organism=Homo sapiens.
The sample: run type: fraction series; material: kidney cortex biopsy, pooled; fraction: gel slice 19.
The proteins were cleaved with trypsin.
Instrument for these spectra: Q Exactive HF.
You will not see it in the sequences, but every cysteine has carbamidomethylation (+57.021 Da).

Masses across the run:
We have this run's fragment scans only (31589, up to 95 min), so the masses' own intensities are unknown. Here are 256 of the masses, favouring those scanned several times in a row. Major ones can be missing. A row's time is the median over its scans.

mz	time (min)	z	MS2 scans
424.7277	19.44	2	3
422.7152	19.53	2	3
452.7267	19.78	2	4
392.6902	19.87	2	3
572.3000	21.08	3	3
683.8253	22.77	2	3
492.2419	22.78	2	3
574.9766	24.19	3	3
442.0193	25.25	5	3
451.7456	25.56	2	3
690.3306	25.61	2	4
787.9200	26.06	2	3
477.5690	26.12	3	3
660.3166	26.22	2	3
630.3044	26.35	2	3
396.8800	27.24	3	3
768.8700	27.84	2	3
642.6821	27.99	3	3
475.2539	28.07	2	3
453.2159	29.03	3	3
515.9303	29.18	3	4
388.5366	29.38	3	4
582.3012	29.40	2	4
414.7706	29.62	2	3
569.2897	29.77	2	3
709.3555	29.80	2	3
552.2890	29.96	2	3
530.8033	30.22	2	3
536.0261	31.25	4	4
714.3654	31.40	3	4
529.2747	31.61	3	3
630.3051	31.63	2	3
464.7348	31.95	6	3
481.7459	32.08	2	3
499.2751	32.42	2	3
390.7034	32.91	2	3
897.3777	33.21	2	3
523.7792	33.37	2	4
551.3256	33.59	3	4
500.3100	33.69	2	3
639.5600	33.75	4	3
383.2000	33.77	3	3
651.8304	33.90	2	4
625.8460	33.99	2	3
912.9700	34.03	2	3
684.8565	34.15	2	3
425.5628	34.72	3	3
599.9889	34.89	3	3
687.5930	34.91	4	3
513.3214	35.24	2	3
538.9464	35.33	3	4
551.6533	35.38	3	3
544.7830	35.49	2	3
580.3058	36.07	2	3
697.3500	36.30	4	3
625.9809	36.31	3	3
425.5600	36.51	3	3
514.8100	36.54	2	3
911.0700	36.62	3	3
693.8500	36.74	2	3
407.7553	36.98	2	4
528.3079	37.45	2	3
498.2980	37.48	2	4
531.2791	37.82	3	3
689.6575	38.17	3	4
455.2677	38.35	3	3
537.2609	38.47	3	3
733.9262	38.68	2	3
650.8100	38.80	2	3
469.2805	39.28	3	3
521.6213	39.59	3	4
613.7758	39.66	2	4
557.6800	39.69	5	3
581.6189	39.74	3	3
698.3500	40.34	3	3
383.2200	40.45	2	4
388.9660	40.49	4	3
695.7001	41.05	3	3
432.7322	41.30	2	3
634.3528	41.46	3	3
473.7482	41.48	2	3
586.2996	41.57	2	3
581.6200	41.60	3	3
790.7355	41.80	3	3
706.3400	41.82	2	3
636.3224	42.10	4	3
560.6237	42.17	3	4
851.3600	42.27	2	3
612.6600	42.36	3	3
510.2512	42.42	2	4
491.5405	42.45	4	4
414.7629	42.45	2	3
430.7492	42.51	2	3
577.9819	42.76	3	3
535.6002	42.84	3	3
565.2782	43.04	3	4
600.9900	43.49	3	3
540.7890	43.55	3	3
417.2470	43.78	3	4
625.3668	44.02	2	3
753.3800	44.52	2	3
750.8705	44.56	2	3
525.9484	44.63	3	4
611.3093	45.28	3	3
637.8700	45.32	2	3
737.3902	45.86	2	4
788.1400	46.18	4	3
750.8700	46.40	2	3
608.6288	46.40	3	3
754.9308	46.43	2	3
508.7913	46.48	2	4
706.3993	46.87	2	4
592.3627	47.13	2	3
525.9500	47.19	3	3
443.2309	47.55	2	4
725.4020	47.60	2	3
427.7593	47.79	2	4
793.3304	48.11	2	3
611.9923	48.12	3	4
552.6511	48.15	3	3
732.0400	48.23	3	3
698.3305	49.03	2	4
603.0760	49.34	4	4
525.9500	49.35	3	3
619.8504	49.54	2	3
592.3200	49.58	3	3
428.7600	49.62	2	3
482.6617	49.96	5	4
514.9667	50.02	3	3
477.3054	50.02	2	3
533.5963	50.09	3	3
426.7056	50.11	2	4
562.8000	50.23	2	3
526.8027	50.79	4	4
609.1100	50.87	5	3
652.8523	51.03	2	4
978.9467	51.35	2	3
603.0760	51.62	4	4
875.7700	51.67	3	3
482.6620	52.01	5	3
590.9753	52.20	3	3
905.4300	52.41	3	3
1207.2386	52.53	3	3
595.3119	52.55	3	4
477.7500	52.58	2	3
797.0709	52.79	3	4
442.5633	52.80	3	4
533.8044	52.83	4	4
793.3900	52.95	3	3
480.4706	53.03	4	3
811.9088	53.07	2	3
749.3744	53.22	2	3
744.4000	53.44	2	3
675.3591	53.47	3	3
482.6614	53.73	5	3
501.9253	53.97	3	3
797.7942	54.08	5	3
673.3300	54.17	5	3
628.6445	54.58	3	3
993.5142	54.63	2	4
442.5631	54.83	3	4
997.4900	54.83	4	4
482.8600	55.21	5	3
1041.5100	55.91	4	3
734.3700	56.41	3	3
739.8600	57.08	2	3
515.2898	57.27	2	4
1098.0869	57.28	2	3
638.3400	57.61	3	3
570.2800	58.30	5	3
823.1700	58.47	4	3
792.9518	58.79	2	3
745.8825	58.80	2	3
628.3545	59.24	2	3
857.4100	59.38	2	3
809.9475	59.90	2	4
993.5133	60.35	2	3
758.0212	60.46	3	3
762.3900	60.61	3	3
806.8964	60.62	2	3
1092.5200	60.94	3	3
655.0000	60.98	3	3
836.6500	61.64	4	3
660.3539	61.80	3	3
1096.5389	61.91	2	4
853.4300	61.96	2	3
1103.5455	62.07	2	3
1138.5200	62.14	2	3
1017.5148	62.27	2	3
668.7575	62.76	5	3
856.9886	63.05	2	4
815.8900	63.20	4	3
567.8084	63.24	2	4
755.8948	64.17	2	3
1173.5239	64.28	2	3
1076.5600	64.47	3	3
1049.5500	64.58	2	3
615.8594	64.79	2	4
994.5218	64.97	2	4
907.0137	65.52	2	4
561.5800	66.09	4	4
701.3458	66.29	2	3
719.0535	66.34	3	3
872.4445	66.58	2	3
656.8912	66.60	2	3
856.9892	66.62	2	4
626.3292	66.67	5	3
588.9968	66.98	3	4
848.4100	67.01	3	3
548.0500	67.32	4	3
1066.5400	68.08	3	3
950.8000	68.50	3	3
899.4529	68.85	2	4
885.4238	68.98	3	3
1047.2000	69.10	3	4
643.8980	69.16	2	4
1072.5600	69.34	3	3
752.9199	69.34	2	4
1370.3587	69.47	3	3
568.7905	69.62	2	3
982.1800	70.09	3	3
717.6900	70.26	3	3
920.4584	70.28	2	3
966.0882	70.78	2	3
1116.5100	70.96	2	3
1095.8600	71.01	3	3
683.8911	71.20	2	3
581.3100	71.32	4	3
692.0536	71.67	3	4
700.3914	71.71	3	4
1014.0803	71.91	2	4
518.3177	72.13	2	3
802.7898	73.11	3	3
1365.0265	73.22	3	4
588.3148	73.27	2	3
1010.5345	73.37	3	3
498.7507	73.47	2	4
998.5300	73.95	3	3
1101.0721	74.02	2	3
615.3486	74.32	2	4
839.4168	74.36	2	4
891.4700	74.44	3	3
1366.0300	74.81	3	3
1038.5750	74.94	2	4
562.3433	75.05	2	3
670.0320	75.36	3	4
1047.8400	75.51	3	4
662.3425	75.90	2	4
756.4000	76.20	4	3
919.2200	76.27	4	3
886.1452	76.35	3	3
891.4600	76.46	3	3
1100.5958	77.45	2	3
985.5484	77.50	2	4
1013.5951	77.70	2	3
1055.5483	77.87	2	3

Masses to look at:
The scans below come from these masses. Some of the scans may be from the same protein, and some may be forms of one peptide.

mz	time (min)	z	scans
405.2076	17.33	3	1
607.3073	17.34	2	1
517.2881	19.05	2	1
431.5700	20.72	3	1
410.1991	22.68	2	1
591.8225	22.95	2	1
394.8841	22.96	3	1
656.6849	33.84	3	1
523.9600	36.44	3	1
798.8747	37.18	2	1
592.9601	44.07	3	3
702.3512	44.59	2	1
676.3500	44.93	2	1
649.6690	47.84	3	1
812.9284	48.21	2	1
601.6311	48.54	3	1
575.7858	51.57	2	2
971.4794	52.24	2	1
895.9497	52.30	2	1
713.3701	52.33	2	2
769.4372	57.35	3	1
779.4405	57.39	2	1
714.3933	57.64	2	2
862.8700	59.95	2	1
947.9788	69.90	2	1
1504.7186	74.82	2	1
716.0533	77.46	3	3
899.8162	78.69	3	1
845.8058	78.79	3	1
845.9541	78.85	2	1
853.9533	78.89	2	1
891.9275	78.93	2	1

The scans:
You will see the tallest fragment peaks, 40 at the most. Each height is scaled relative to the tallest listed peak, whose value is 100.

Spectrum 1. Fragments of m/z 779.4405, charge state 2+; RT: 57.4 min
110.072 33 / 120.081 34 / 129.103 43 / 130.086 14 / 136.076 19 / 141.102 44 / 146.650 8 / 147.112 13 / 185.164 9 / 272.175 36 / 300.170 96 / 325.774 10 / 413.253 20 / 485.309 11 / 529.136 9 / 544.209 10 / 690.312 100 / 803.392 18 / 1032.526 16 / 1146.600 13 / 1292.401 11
Fragment ions: 129.103: y1-H2O; 130.086: y1-NH3; 147.112: y1; 272.175: a2; 300.170: b2; 413.253: b3; 690.312: y6; 803.392: y7; 1032.526: y9
Assignment: LWILTKLPGEMEK (99%)

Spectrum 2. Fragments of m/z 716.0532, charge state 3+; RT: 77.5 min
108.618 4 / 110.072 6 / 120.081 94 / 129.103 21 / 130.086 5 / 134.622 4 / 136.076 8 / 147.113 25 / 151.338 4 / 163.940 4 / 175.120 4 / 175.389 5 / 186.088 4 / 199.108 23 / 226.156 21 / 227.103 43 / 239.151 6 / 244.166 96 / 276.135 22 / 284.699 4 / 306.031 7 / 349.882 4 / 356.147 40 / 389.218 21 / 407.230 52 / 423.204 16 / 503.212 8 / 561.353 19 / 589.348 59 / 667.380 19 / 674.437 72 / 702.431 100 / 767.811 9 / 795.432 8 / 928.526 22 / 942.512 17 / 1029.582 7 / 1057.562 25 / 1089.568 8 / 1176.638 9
Fragment ions: 120.081: Imm-F; 129.103: y1-H2O; 130.086: y1-NH3; 136.076: Imm-Y; 147.113: y1; 199.108: int PE-CO; 226.156: y2-H2O; 227.103: int PE; 239.151: b2-NH3; 244.166: y2; 276.135: int FQ; 356.147: int PEE; 389.218: y3-H2O; 407.230: y3; 423.204: int FFQ; 503.212: int PEEF; 561.353: a5; 589.348: b5; 667.380: y5; 674.437: a6; 702.431: b6; 795.432: y6; 928.526: b8; 942.512: y7; 1057.562: b9; 1089.568: y8
Assignment: VRYGLIPEEFFQFLYPK (99%)

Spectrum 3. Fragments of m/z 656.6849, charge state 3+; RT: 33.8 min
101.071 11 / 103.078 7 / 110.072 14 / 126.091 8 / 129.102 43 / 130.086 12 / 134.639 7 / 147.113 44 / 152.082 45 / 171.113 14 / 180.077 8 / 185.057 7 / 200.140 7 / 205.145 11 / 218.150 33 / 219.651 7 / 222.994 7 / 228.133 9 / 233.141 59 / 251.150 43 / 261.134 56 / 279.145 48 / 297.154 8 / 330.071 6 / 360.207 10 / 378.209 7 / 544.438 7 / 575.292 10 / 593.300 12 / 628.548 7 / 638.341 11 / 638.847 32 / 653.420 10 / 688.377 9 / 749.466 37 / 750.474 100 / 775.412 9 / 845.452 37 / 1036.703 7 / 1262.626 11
Fragment ions: 101.071: Imm-Q; 110.072: Imm-H; 129.102: y1-H2O; 130.086: y1-NH3; 147.113: y1; 152.082: a1; 180.077: b1; 200.140: y2-H2O; 218.150: y2; 228.133: int VQ; 251.150: a2; 261.134: b2-H2O; 279.145: b2; 297.154: b5²⁺; 360.207: b3-H2O; 378.209: b3; 575.292: b5-H2O; 593.300: b5; 688.377: y12²⁺; 775.412: b7-H2O; 845.452: y15²⁺
Assignment: [Acetyl]-HVVQSISTQQEKETIAK (40%)

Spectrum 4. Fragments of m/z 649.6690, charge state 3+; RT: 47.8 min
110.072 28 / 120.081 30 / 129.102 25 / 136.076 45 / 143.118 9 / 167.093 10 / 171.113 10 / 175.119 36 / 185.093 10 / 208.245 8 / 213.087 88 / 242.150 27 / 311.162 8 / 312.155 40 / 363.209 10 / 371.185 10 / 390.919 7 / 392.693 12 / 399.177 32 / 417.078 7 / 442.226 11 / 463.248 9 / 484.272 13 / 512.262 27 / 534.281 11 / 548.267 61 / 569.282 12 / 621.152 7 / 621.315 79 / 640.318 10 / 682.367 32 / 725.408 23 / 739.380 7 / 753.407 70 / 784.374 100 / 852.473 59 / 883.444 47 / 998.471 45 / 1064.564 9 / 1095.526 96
Fragment ions: 110.072: Imm-H; 120.081: Imm-F; 136.076: Imm-Y; 143.118: int IG-CO; 171.113: int IG; 175.119: y1; 185.093: int PD-CO; 213.087: int PD; 242.150: int GIA; 311.162: y5²⁺; 312.155: int VPD; 371.185: a4; 392.693: y6²⁺; 399.177: b4; 442.226: y7²⁺; 463.248: y3; 512.262: b5; 534.281: y4; 548.267: y9²⁺; 569.282: b6; 621.315: y5; 682.367: b7; 725.408: a8; 753.407: b8; 784.374: y6; 852.473: b9; 883.444: y7; 998.471: y8; 1095.526: y9
Assignment: GFGHIGIAVPDVYSACKR (99%)

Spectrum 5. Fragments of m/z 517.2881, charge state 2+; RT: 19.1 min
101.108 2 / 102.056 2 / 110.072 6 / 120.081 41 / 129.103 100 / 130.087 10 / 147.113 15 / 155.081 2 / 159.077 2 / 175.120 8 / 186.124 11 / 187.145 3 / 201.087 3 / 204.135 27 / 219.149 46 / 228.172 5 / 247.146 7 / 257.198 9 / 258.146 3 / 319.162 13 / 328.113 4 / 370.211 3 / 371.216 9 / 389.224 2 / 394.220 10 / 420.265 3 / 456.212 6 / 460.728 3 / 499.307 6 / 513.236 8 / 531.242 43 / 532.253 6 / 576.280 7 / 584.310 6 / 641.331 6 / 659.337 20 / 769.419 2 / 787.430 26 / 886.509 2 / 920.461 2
Fragment ions: 101.108: Imm-K; 120.081: Imm-F; 129.103: y1-H2O; 130.087: y1-NH3; 147.113: y1; 186.124: y2-H2O; 204.135: y2; 219.149: a2; 228.172: int VK; 247.146: b2; 257.198: int KK; 319.162: y3; 328.113: int PDD; 394.220: y7²⁺; 456.212: int KPDD; 513.236: y5-H2O; 531.242: y5; 641.331: y6-H2O; 659.337: y6; 769.419: y7-H2O; 787.430: y7; 886.509: y8
Assignment: FVKKPDDGK (99%)

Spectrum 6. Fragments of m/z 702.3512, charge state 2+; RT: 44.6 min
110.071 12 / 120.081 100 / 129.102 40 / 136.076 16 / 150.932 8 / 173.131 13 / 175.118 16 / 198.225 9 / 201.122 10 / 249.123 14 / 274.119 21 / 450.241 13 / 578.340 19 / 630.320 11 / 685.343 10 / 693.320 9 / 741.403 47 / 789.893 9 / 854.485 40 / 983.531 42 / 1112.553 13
Fragment ions: 120.081: Imm-F; 136.076: Imm-Y; 175.118: y1; 274.119: b3-H2O; 450.241: y3; 578.340: y4; 630.320: y9²⁺; 741.403: y5; 854.485: y6; 983.531: y7; 1112.553: y8
Assignment: GSFEEIYKFQR (99%)

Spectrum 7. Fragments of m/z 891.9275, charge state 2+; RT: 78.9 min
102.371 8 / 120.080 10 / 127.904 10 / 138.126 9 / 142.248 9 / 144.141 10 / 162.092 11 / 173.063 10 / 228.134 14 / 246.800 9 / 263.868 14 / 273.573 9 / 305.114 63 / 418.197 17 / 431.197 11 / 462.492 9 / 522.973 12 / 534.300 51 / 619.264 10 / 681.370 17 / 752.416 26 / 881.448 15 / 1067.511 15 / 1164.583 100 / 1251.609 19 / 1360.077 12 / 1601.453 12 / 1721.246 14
Fragment ions: 120.080: Imm-F; 162.092: a1; 228.134: int LN; 305.114: b2; 418.197: b3; 534.300: y4; 619.264: b5; 681.370: y5; 752.416: y6; 881.448: y7; 1067.511: y8; 1164.583: y9; 1251.609: y10
Assignment: [Acetyl]-FDLNSPWEAFPVYR (90%)

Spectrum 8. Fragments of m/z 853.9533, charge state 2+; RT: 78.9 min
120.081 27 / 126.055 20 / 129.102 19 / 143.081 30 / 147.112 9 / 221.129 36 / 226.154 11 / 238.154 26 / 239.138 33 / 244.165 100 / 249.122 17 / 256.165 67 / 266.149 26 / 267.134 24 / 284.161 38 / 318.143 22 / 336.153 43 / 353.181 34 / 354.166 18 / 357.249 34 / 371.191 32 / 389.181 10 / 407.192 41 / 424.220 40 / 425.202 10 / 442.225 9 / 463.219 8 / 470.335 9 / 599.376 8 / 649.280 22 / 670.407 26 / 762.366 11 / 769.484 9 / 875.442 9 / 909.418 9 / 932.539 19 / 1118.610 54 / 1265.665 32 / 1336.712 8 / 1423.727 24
Fragment ions: 120.081: Imm-F; 129.102: y1-H2O; 143.081: a1; 147.112: y1; 226.154: y2-H2O; 244.165: y2; 256.165: a2; 266.149: b2-H2O; 267.134: b2-NH3; 284.161: b2; 353.181: b3-H2O; 354.166: b3-NH3; 357.249: y3; 371.191: b3; 424.220: b4-H2O; 425.202: b4-NH3; 442.225: b4; 463.219: int EYVA; 470.335: y4; 599.376: y5; 670.407: y6; 769.484: y7; 932.539: y8; 1118.610: y10; 1265.665: y11; 1336.712: y12; 1423.727: y13
Assignment: [Acetyl]-QLSAFGEYVAEILPK (60%)

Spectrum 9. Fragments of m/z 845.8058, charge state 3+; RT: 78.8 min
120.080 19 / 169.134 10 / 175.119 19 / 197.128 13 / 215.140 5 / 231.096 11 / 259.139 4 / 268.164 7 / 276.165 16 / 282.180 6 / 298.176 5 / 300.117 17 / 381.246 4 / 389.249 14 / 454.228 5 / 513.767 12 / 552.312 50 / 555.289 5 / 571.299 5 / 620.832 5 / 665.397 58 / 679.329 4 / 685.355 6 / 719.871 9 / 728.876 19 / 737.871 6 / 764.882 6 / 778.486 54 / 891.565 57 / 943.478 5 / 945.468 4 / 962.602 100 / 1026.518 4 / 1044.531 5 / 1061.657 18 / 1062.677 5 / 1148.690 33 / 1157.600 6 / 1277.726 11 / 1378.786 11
Fragment ions: 120.080: Imm-F; 169.134: a2; 175.119: y1; 197.128: b2; 215.140: int TL; 231.096: int TE; 259.139: y2-NH3; 268.164: b3; 276.165: y2; 282.180: int PAL; 381.246: b4; 389.249: y3; 513.767: b10-H2O²⁺; 552.312: y4; 620.832: b12-H2O²⁺; 665.397: y5; 685.355: b13-H2O²⁺; 728.876: b14-H2O²⁺; 737.871: b14²⁺; 778.486: y6; 891.565: y7; 943.478: b9; 962.602: y8; 1026.518: b10-H2O; 1044.531: b10; 1061.657: y9; 1148.690: y10; 1157.600: b11; 1277.726: y11; 1378.786: y12
Assignment: VPALKDGDFTLTESVAILLYLTR (99%)

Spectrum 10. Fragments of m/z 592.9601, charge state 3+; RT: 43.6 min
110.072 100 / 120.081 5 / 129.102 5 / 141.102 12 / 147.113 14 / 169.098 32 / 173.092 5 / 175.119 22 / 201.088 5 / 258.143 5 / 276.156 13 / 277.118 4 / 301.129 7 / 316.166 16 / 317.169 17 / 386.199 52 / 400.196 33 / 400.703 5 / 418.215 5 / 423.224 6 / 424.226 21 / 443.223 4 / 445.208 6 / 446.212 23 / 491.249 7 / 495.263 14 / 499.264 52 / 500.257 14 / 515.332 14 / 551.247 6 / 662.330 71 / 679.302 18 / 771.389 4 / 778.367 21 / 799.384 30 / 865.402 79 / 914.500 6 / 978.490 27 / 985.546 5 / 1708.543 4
Fragment ions: 110.072: Imm-H; 175.119: y1; 301.129: int YH; 400.196: b6²⁺; 491.249: b8-H2O²⁺; 499.264: b4; 500.257: b8²⁺; 551.247: y4; 662.330: b5; 679.302: y5; 771.389: a6; 778.367: y6; 799.384: b6; 865.402: y7; 978.490: y8
Assignment: NRLDYHISVQNMMR (99%)

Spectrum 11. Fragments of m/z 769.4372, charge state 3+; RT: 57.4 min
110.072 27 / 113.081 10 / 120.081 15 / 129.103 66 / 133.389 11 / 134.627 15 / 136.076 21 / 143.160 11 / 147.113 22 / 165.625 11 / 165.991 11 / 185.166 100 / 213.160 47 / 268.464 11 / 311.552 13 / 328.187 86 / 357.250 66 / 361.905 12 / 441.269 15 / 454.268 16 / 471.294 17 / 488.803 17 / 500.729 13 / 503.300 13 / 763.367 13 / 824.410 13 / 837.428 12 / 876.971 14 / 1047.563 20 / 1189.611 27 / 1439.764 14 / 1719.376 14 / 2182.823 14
Fragment ions: 110.072: Imm-H; 120.081: Imm-F; 129.103: y1-H2O; 147.113: y1; 185.166: a2; 213.160: b2; 328.187: b3; 357.250: y3; 441.269: b4; 454.268: y4-NH3; 471.294: y4; 876.971: y16²⁺; 1047.563: y19²⁺; 1189.611: y11; 1439.764: y13
Assignment: IVDLIKGQHLSDAFAQVNPLK (90%)

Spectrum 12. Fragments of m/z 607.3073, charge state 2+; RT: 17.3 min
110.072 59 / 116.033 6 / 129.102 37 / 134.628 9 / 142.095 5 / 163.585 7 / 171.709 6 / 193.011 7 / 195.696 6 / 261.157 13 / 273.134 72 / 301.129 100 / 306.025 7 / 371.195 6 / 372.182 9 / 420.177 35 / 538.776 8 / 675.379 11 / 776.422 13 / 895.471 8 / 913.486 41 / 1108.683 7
Fragment ions: 110.072: Imm-H; 129.102: y1-H2O; 261.157: y2; 273.134: a2; 301.129: b2; 372.182: y3-NH3; 420.177: b3-H2O; 538.776: y9²⁺; 675.379: y6; 776.422: y7; 895.471: y8-H2O; 913.486: y8
Assignment: HYHTSAKQNK (99%)

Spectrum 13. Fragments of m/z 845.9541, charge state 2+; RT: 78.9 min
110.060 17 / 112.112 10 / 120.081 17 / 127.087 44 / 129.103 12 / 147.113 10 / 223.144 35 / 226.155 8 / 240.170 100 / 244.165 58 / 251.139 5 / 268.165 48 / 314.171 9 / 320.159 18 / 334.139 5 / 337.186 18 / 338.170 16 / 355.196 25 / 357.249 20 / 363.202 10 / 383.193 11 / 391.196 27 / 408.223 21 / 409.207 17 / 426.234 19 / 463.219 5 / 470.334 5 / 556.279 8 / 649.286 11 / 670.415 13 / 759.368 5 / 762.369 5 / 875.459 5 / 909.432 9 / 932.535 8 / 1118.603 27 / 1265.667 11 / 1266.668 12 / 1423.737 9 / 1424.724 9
Fragment ions: 120.081: Imm-F; 127.087: a1; 129.103: y1-H2O; 147.113: y1; 226.155: y2-H2O; 240.170: a2; 244.165: y2; 251.139: b2-NH3; 268.165: b2; 314.171: int AEI; 334.139: int FGE; 337.186: b3-H2O; 338.170: b3-NH3; 355.196: b3; 357.249: y3; 408.223: b4-H2O; 409.207: b4-NH3; 426.234: b4; 463.219: int EYVA; 470.334: y4; 556.279: b5-NH3; 670.415: y6; 759.368: b7; 932.535: y8; 1118.603: y10; 1265.667: y11; 1266.668: y11 iso1; 1423.737: y13
Assignment: [Delta:H(2)C(2)]-QLSAFGEYVAEILPK (80%)

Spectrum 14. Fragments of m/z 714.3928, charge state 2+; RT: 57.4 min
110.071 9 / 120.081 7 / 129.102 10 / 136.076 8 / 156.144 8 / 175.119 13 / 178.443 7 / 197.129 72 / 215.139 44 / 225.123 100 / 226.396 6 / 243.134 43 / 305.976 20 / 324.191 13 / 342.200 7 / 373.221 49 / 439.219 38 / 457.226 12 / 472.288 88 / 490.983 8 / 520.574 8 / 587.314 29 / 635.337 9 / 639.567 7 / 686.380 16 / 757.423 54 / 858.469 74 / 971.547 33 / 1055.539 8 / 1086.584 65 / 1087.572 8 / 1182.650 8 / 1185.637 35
Fragment ions: 175.119: y1; 197.129: int VP; 215.139: a2; 225.123: b2-H2O; 243.134: b2; 324.191: b3-H2O; 342.200: b3; 373.221: y3; 439.219: b4-H2O; 457.226: b4; 472.288: y4; 587.314: y5; 686.380: y6; 757.423: y7; 858.469: y8; 971.547: y9; 1086.584: y10; 1185.637: y11
Assignment: [Acetyl]-SLVDLTAVDVPTR (65%)

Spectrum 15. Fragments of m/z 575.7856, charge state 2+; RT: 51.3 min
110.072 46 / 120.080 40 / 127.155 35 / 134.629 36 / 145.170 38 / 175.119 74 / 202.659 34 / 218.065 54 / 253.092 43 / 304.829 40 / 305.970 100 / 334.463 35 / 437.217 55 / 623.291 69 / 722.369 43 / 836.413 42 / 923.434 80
Fragment ions: 120.080: Imm-F; 175.119: y1; 437.217: y3; 623.291: y4; 722.369: y5; 836.413: y6; 923.434: y7
Assignment: GGISNVWFDR (99%)

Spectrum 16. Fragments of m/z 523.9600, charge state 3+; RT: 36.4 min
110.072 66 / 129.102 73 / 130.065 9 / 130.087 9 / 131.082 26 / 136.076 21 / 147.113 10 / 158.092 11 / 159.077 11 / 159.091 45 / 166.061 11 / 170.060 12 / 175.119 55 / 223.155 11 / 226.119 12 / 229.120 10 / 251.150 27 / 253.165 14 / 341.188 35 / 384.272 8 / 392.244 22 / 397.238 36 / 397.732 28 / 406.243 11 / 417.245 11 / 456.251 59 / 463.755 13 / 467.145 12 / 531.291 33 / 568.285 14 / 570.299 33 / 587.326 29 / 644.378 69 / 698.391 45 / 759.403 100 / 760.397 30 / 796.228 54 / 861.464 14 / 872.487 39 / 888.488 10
Fragment ions: 158.092: y1-NH3; 175.119: y1; 229.120: int LD; 253.165: b2-NH3; 341.188: b6-NH3²⁺; 397.238: b7-H2O²⁺; 397.732: b7-NH3²⁺; 406.243: b7²⁺; 417.245: y3; 456.251: b4; 463.755: b8²⁺; 531.291: y4; 570.299: b5; 644.378: y5; 698.391: b6; 759.403: y6; 872.487: y7
Assignment: IRADNKLDINLER (99%)

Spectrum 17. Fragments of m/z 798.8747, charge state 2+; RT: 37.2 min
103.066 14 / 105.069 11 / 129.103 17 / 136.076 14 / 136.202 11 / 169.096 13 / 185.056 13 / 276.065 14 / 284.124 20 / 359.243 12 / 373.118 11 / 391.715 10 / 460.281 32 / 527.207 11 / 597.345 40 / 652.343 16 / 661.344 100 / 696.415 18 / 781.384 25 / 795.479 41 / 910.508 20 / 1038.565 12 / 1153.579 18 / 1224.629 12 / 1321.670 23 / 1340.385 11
Fragment ions: 169.096: int PA; 276.065: b2; 284.124: int DPA; 359.243: y3; 373.118: b3; 460.281: y4; 527.207: int PADQD; 597.345: y5; 652.343: y12-H2O²⁺; 661.344: y12²⁺; 696.415: y6; 795.479: y7; 910.508: y8; 1038.565: y9; 1153.579: y10; 1224.629: y11; 1321.670: y12
Assignment: CDPADQDVVHTALR (99%)

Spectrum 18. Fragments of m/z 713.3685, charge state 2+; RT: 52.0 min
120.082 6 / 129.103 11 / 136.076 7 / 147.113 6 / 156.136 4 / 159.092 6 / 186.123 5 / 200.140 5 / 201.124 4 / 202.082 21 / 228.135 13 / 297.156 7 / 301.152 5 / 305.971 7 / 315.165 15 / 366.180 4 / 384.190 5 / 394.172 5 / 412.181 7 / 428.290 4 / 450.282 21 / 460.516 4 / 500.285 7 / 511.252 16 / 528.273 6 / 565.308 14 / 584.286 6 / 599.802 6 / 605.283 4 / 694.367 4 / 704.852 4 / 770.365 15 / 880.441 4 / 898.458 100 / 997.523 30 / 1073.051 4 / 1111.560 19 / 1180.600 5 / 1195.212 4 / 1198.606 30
Against scan 15, this peptide measures about 275.17 Da heavier. Moved by the same mass: scan 15's y1 to 450.282 (y3 here), y4 to 898.458 (y6 here), y5 to 997.523 (y7 here), y6 to 1111.560 (y8 here), y7 to 1198.606 (y9 here).
Fragment ions: 120.082: Imm-F; 129.103: y1-H2O; 147.113: y1; 159.092: Imm-W; 200.140: a3; 201.124: int IS; 202.082: int SN; 228.135: b3; 297.156: b4-H2O; 301.152: int SNV; 315.165: b4; 412.181: b5-NH3; 450.282: y3; 500.285: a6; 511.252: b6-NH3; 528.273: b6; 565.308: y4; 599.802: y9²⁺; 605.283: int WFDR; 694.367: y5-H2O; 704.852: p-NH3²⁺; 880.441: y6-H2O; 898.458: y6; 997.523: y7; 1111.560: y8; 1180.600: y9-H2O; 1198.606: y9
Assignment: GGISNVWFDRFK (99%)

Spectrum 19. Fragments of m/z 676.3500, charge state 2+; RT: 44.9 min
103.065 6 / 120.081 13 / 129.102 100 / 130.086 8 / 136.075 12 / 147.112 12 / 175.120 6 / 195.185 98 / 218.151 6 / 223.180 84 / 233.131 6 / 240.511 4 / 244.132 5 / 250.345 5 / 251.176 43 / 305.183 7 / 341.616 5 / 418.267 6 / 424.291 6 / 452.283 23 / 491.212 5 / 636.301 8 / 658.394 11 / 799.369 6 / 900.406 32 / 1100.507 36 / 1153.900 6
Fragment ions: 129.102: y1-H2O; 130.086: y1-NH3; 136.075: Imm-Y; 147.112: y1; 218.151: y2; 305.183: y3; 424.291: a4; 452.283: b4; 636.301: y6; 799.369: y7; 900.406: y8
Assignment: [Gln->pyro-Glu]-QLKVTYMEASAK (99%)

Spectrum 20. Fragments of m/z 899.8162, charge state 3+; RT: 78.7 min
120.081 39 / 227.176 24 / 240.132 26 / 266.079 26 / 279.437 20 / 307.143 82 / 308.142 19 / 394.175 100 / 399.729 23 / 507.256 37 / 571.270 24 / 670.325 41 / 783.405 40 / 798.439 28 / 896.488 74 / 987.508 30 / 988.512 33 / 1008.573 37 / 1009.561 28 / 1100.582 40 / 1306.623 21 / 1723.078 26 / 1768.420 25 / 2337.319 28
Fragment ions: 120.081: Imm-F; 227.176: int IL; 307.143: y2; 394.175: y3; 507.256: y4; 670.325: y5; 783.405: y6; 896.488: y7; 987.508: b9; 988.512: b9 iso1; 1009.561: y8; 1100.582: b10
Assignment: LPTLKDGDFILTESSAILIYLSCK (90%)

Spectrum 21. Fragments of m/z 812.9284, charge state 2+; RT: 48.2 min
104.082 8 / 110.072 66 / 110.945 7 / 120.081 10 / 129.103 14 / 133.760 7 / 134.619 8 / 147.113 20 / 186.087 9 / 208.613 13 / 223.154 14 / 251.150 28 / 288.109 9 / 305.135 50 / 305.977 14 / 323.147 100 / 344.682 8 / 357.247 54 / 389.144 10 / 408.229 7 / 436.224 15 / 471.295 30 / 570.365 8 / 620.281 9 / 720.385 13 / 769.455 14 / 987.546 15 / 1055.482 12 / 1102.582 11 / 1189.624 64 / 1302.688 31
Compared with scan 11, the neutral mass is about 681.45 Da lighter. The peaks in common include scan 11's y1, y3, y4 and y11.
Fragment ions: 110.072: Imm-H; 120.081: Imm-F; 129.103: y1-H2O; 147.113: y1; 186.087: b2; 223.154: int HL-CO; 251.150: int HL; 305.135: b3-H2O; 323.147: b3; 357.247: y3; 436.224: b4; 471.295: y4; 570.365: y5; 620.281: b6-H2O; 720.385: y13²⁺; 769.455: y7; 987.546: y9; 1055.482: b10; 1102.582: y10; 1189.624: y11; 1302.688: y12
Assignment: GQHLSDAFAQVNPLK (99%)

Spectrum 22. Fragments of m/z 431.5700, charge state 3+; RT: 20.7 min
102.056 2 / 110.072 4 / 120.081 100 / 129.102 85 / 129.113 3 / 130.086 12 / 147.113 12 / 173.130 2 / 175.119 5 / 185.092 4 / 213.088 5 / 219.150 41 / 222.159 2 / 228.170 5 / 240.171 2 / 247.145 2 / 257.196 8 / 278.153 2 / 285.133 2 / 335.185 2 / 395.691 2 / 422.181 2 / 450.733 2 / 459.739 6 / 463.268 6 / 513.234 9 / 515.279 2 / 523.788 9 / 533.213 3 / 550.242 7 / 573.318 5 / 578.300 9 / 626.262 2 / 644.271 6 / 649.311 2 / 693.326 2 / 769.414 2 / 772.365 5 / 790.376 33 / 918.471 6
Against scan 5, the neutral mass is about 259.13 Da heavier. Recurring here: scan 5's b2 and y1. Shifted by that mass, divided by the ion's charge: that scan's y2 to 463.268 (y4 here), y3 to 578.300 (y5 here), y5 to 790.376 (y7 here), y6 to 918.471 (y8 here), y7²⁺ to 523.788 (y9²⁺ here).
Fragment ions: 120.081: Imm-F; 129.102: y1-H2O; 130.086: y1-NH3; 147.113: y1; 185.092: int PD-CO; 213.088: int PD; 219.150: a2; 228.170: int VK; 247.145: b2; 257.196: int KK; 278.153: y2; 395.691: y7²⁺; 450.733: y8-H2O²⁺; 459.739: y8²⁺; 463.268: y4; 513.234: int PDDGK; 515.279: y9-NH3²⁺; 523.788: y9²⁺; 573.318: y10²⁺; 578.300: y5; 644.271: int PDDGKM; 693.326: y6; 772.365: y7-H2O; 790.376: y7; 918.471: y8
Assignment: FVKKPDDGKMK (90%)

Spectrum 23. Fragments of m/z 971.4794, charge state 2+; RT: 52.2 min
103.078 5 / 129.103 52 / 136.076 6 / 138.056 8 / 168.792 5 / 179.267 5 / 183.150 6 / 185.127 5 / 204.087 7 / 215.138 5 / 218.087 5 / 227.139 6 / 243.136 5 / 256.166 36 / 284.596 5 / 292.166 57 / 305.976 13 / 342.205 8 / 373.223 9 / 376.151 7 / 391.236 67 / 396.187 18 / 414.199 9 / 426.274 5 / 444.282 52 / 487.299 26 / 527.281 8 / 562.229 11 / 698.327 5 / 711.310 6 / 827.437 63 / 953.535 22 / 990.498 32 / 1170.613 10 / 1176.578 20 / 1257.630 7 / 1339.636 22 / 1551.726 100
Fragment ions: 136.076: Imm-Y; 292.166: b2; 373.223: b3-H2O; 376.151: int PDY; 391.236: b3; 487.299: y4; 562.229: int PDYW; 827.437: y7; 990.498: y8; 1176.578: y9; 1339.636: y10; 1551.726: y12
Assignment: YKVPDYWYPQDLQAR (99%)

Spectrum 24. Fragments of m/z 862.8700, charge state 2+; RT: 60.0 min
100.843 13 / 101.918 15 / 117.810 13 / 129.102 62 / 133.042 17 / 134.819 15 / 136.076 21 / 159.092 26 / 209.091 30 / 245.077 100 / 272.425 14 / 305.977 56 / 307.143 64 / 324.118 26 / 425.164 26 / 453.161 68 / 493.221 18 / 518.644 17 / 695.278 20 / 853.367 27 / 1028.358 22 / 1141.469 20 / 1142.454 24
Fragment ions: no assignments
Assignment: no peptide assigned

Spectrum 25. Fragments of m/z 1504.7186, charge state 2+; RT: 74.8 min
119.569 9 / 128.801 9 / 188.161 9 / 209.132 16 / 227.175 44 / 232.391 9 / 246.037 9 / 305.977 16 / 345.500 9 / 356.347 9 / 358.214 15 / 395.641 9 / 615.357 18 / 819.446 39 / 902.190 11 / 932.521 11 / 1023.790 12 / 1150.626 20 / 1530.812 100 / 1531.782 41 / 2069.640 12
Fragment ions: 227.175: b2; 358.214: b3; 615.357: y6; 819.446: y8; 932.521: y9; 1150.626: y11; 1530.812: y15
Assignment: IIMIGDGATDMEACPPADAFIGFGGNVIR (90%)

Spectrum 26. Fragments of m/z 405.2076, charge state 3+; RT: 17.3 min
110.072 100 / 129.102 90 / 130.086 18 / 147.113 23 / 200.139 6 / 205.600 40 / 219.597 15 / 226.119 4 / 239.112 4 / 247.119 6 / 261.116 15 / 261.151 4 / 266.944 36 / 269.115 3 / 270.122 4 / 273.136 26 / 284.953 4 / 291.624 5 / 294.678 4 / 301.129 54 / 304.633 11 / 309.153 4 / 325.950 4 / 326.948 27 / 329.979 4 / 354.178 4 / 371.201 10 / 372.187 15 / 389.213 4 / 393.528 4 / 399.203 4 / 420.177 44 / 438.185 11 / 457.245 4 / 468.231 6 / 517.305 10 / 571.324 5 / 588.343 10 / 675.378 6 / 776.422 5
Same neutral mass as scan 12, in a different charge state and at about the same time. The peaks in common include scan 12's b2, y2, y6 and y7.
Fragment ions: 110.072: Imm-H; 129.102: y1-H2O; 130.086: y1-NH3; 147.113: y1; 200.139: int AK; 219.597: b3²⁺; 239.112: int HT; 261.116: b4-H2O²⁺; 261.151: y2; 270.122: b4²⁺; 273.136: a2; 294.678: y5²⁺; 301.129: b2; 304.633: b5-H2O²⁺; 371.201: y3-H2O; 372.187: y3-NH3; 389.213: y3; 399.203: p-H2O³⁺; 420.177: b3-H2O; 438.185: b3; 457.245: y8²⁺; 468.231: b8-H2O²⁺; 517.305: y4; 571.324: y5-NH3; 588.343: y5; 675.378: y6; 776.422: y7
Assignment: HYHTSAKQNK (99%)

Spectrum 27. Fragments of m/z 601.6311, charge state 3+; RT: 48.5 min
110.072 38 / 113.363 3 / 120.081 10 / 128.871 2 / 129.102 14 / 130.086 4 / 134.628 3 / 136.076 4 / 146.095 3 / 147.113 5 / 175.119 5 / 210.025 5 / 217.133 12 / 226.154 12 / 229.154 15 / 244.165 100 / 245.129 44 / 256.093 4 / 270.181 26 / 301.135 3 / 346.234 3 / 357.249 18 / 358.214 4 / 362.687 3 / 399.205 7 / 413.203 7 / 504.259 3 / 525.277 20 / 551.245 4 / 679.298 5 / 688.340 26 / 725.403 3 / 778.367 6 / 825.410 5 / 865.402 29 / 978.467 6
Relative to scan 10, this peptide measures about 26.01 Da heavier. The peaks in common include that scan's y1, y4, y5, y6 and y7. Moved by the same mass, divided by the ion's charge: scan 10's b4 to 525.277, b5 to 688.340, b6 to 825.410, b6²⁺ to 413.203.
Fragment ions: 110.072: Imm-H; 136.076: Imm-Y; 175.119: y1; 413.203: b6²⁺; 504.259: b8-H2O²⁺; 525.277: b4; 551.245: y4; 679.298: y5; 688.340: b5; 778.367: y6; 825.410: b6; 865.402: y7
Assignment: [Delta:H(2)C(2)]-NRLDYHISVQNMMR (70%)

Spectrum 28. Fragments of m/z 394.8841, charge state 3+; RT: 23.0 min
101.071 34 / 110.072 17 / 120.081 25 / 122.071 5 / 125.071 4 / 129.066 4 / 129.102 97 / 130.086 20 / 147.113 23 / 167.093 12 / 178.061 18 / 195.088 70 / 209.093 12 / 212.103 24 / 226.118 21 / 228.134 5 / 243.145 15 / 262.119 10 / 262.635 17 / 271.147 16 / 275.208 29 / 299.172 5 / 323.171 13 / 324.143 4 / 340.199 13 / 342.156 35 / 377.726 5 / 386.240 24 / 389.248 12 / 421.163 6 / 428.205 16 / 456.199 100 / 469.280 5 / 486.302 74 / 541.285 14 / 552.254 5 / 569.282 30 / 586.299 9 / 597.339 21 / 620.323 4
Fragment ions: 101.071: Imm-Q; 110.072: Imm-H; 120.081: Imm-F; 129.102: y1-H2O; 130.086: y1-NH3; 147.113: y1; 167.093: a2; 195.088: b2; 212.103: int PN; 226.118: int QP; 228.134: int NI; 243.145: int NK; 262.119: int FN; 275.208: y2; 299.172: y5-NH3²⁺; 324.143: b3-H2O; 340.199: int PNK; 342.156: b3; 389.248: y3; 428.205: a4; 456.199: b4; 469.280: y4-NH3; 486.302: y4; 541.285: a5; 552.254: b5-NH3; 569.282: b5; 597.339: y5-NH3
Assignment: GHFNIQPNKK (99%)

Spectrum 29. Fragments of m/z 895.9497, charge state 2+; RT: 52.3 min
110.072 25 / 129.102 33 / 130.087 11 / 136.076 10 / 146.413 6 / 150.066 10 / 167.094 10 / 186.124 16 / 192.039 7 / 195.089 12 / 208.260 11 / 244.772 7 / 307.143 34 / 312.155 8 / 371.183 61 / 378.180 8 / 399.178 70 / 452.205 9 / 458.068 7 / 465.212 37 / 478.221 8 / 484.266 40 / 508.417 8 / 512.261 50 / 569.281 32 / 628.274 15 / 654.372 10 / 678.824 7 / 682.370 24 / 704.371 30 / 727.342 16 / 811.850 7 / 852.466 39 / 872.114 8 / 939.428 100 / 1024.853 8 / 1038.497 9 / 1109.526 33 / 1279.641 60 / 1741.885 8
Relative to scan 4, the neutral mass is about 156.10 Da lighter. Shared peaks include scan 4's b4, b5, b6, b7 and b9. Moved by the same mass: that scan's y3 to 307.143 (y2 here), y4 to 378.180 (y3 here), y5 to 465.212 (y4 here), y6 to 628.274 (y5 here), y7 to 727.342 (y6 here).
Fragment ions: 110.072: Imm-H; 129.102: y1-H2O; 130.087: y1-NH3; 136.076: Imm-Y; 167.094: int GH-CO; 195.089: int GH; 307.143: y2; 312.155: int VPD; 371.183: a4; 378.180: y3; 399.178: b4; 465.212: y4; 484.266: a5; 512.261: b5; 569.281: b6; 628.274: y5; 654.372: a7; 682.370: b7; 727.342: y6; 852.466: b9; 939.428: y8; 1038.497: y9; 1109.526: y10; 1279.641: y12
Assignment: GFGHIGIAVPDVYSACK (99%)

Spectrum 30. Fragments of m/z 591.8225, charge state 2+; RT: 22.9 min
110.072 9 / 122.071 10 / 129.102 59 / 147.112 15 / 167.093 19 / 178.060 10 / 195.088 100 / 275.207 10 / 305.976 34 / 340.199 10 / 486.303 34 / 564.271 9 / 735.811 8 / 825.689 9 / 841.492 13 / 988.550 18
Same neutral mass as scan 28, in a different charge state and at about the same time. Recurring here: that scan's b2, y1, y2 and y4.
Fragment ions: 110.072: Imm-H; 129.102: y1-H2O; 147.112: y1; 167.093: a2; 195.088: b2; 275.207: y2; 340.199: int PNK; 486.303: y4; 841.492: y7; 988.550: y8
Assignment: GHFNIQPNKK (99%)

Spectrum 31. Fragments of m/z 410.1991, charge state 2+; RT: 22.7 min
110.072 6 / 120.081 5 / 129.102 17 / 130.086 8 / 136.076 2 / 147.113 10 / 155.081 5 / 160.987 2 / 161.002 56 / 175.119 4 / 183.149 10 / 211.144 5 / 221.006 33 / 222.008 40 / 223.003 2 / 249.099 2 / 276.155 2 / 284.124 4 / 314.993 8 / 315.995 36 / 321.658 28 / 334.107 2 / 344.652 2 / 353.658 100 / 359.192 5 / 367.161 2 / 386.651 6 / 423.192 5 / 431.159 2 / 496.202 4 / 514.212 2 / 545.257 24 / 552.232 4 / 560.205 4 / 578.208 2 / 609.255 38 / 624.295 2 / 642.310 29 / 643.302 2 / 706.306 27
Fragment ions: 129.102: y1-H2O; 130.086: y1-NH3; 147.113: y1; 183.149: a2; 211.144: b2; 276.155: y2; 284.124: int PGE; 321.658: y6-CH4SO²⁺; 334.107: int GEM[Oxidation]; 344.652: y6-H2O²⁺; 353.658: y6²⁺; 359.192: y3-CH4SO; 423.192: y3; 431.159: int PGEM[Oxidation]; 545.257: y5-CH4SO; 552.232: y4; 560.205: int PGEM[Oxidation]E; 609.255: y5; 642.310: y6-CH4SO; 706.306: y6
Assignment: LPGEM[Oxidation]EK (99%)

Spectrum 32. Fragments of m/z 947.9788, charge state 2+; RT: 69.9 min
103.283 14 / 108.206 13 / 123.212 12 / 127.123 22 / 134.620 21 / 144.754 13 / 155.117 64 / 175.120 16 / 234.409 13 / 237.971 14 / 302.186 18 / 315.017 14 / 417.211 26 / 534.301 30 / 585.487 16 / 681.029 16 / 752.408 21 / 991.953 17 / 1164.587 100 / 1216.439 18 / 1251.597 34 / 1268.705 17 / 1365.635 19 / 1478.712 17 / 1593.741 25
Against scan 7, this peptide measures about 112.10 Da heavier. The peaks in common include scan 7's y4, y6, y9 and y10. Moved by the same mass: scan 7's b2 to 417.211 (b3 here).
Fragment ions: 127.123: a1; 155.117: b1; 175.120: y1; 302.186: b2; 417.211: b3; 534.301: y4; 752.408: y6; 1164.587: y9; 1251.597: y10; 1365.635: y11; 1593.741: y13
Assignment: [Delta:H(2)C(2)]-KFDLNSPWEAFPVYR (85%)

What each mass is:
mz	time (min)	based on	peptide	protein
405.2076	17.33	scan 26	HYHTSAKQNK	RAB21
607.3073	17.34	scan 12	HYHTSAKQNK	RAB21
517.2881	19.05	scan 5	FVKKPDDGK	GLO1
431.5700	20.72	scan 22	FVKKPDDGKMK	GLO1
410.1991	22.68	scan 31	LPGEM[Oxidation]EK	LYPLAL1
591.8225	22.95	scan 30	GHFNIQPNKK	CYB5R1
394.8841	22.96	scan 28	GHFNIQPNKK	CYB5R1
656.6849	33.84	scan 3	[Acetyl]-HVVQSISTQQEKETIAK (only a guess)	ATP5PB, if the peptide is right
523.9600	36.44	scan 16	IRADNKLDINLER	CCDC90B
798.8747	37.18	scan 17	CDPADQDVVHTALR	NUDT8
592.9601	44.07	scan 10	NRLDYHISVQNMMR	ATP5PB
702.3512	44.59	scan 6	GSFEEIYKFQR	RRAS2
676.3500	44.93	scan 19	[Gln->pyro-Glu]-QLKVTYMEASAK	RRAS2
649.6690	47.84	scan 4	GFGHIGIAVPDVYSACKR	GLO1
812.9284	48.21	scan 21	GQHLSDAFAQVNPLK	GSTT1
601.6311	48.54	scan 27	[Delta:H(2)C(2)]-NRLDYHISVQNMMR (uncertain)	ATP5PB, if the peptide is right
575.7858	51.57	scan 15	GGISNVWFDR	LYPLAL1
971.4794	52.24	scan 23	YKVPDYWYPQDLQAR	GSTT1
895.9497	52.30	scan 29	GFGHIGIAVPDVYSACK	GLO1
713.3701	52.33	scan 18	GGISNVWFDRFK	LYPLAL1
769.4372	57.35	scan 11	IVDLIKGQHLSDAFAQVNPLK	GSTT1
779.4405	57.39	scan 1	LWILTKLPGEMEK	LYPLAL1
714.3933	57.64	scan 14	[Acetyl]-SLVDLTAVDVPTR (uncertain)	NDUFS3, if the peptide is right
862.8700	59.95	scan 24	no label	-
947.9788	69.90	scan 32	[Delta:H(2)C(2)]-KFDLNSPWEAFPVYR	NDUFS3
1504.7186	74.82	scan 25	IIMIGDGATDMEACPPADAFIGFGGNVIR	PSPH
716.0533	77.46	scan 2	VRYGLIPEEFFQFLYPK	ATP5PB
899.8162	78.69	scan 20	LPTLKDGDFILTESSAILIYLSCK	GSTT2B (or a close relative)
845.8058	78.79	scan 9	VPALKDGDFTLTESVAILLYLTR	GSTT1
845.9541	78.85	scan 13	[Delta:H(2)C(2)]-QLSAFGEYVAEILPK (uncertain)	NDUFS3, if the peptide is right
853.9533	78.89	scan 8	[Acetyl]-QLSAFGEYVAEILPK (uncertain)	NDUFS3, if the peptide is right
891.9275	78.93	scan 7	[Acetyl]-FDLNSPWEAFPVYR	NDUFS3

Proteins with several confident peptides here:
- Scans 1, 15, 18 and 31: 4 peptides of Lysophospholipase-like protein 1 (LYPLAL1, Q5VWZ2). These scans cover residues 71-82 and 223-235 of its 237 residues.
- Scans 2 and 10: 2 peptides of ATP synthase peripheral stalk subunit b, mitochondrial (ATP5PB, P24539). These scans cover residues 54-70 and 195-208 of its 256 residues. Scans 3 and 27 may belong here too.
- Scans 4, 5, 22 and 29: 4 peptides of Lactoylglutathione lyase (GLO1, Q04760). These scans cover residues 124-141 and 149-159 of its 184 residues.
- Scans 6 and 19: 2 peptides of Ras-related protein R-Ras2 (RRAS2, P62070). These scans cover residues 99-109 and 148-159 of its 204 residues.
- Scans 7 and 32: 2 peptides of NADH dehydrogenase [ubiquinone] iron-sulfur protein 3, mitochondrial (NDUFS3, O75489). These scans cover residues 232-246 of its 264 residues. Scans 8, 13 and 14 may belong here too.
- Scans 9, 11, 21 and 23: 4 peptides of Glutathione S-transferase theta-1 (GSTT1, P30711). These scans cover residues 32-52, 54-76 and 78-92 of its 240 residues.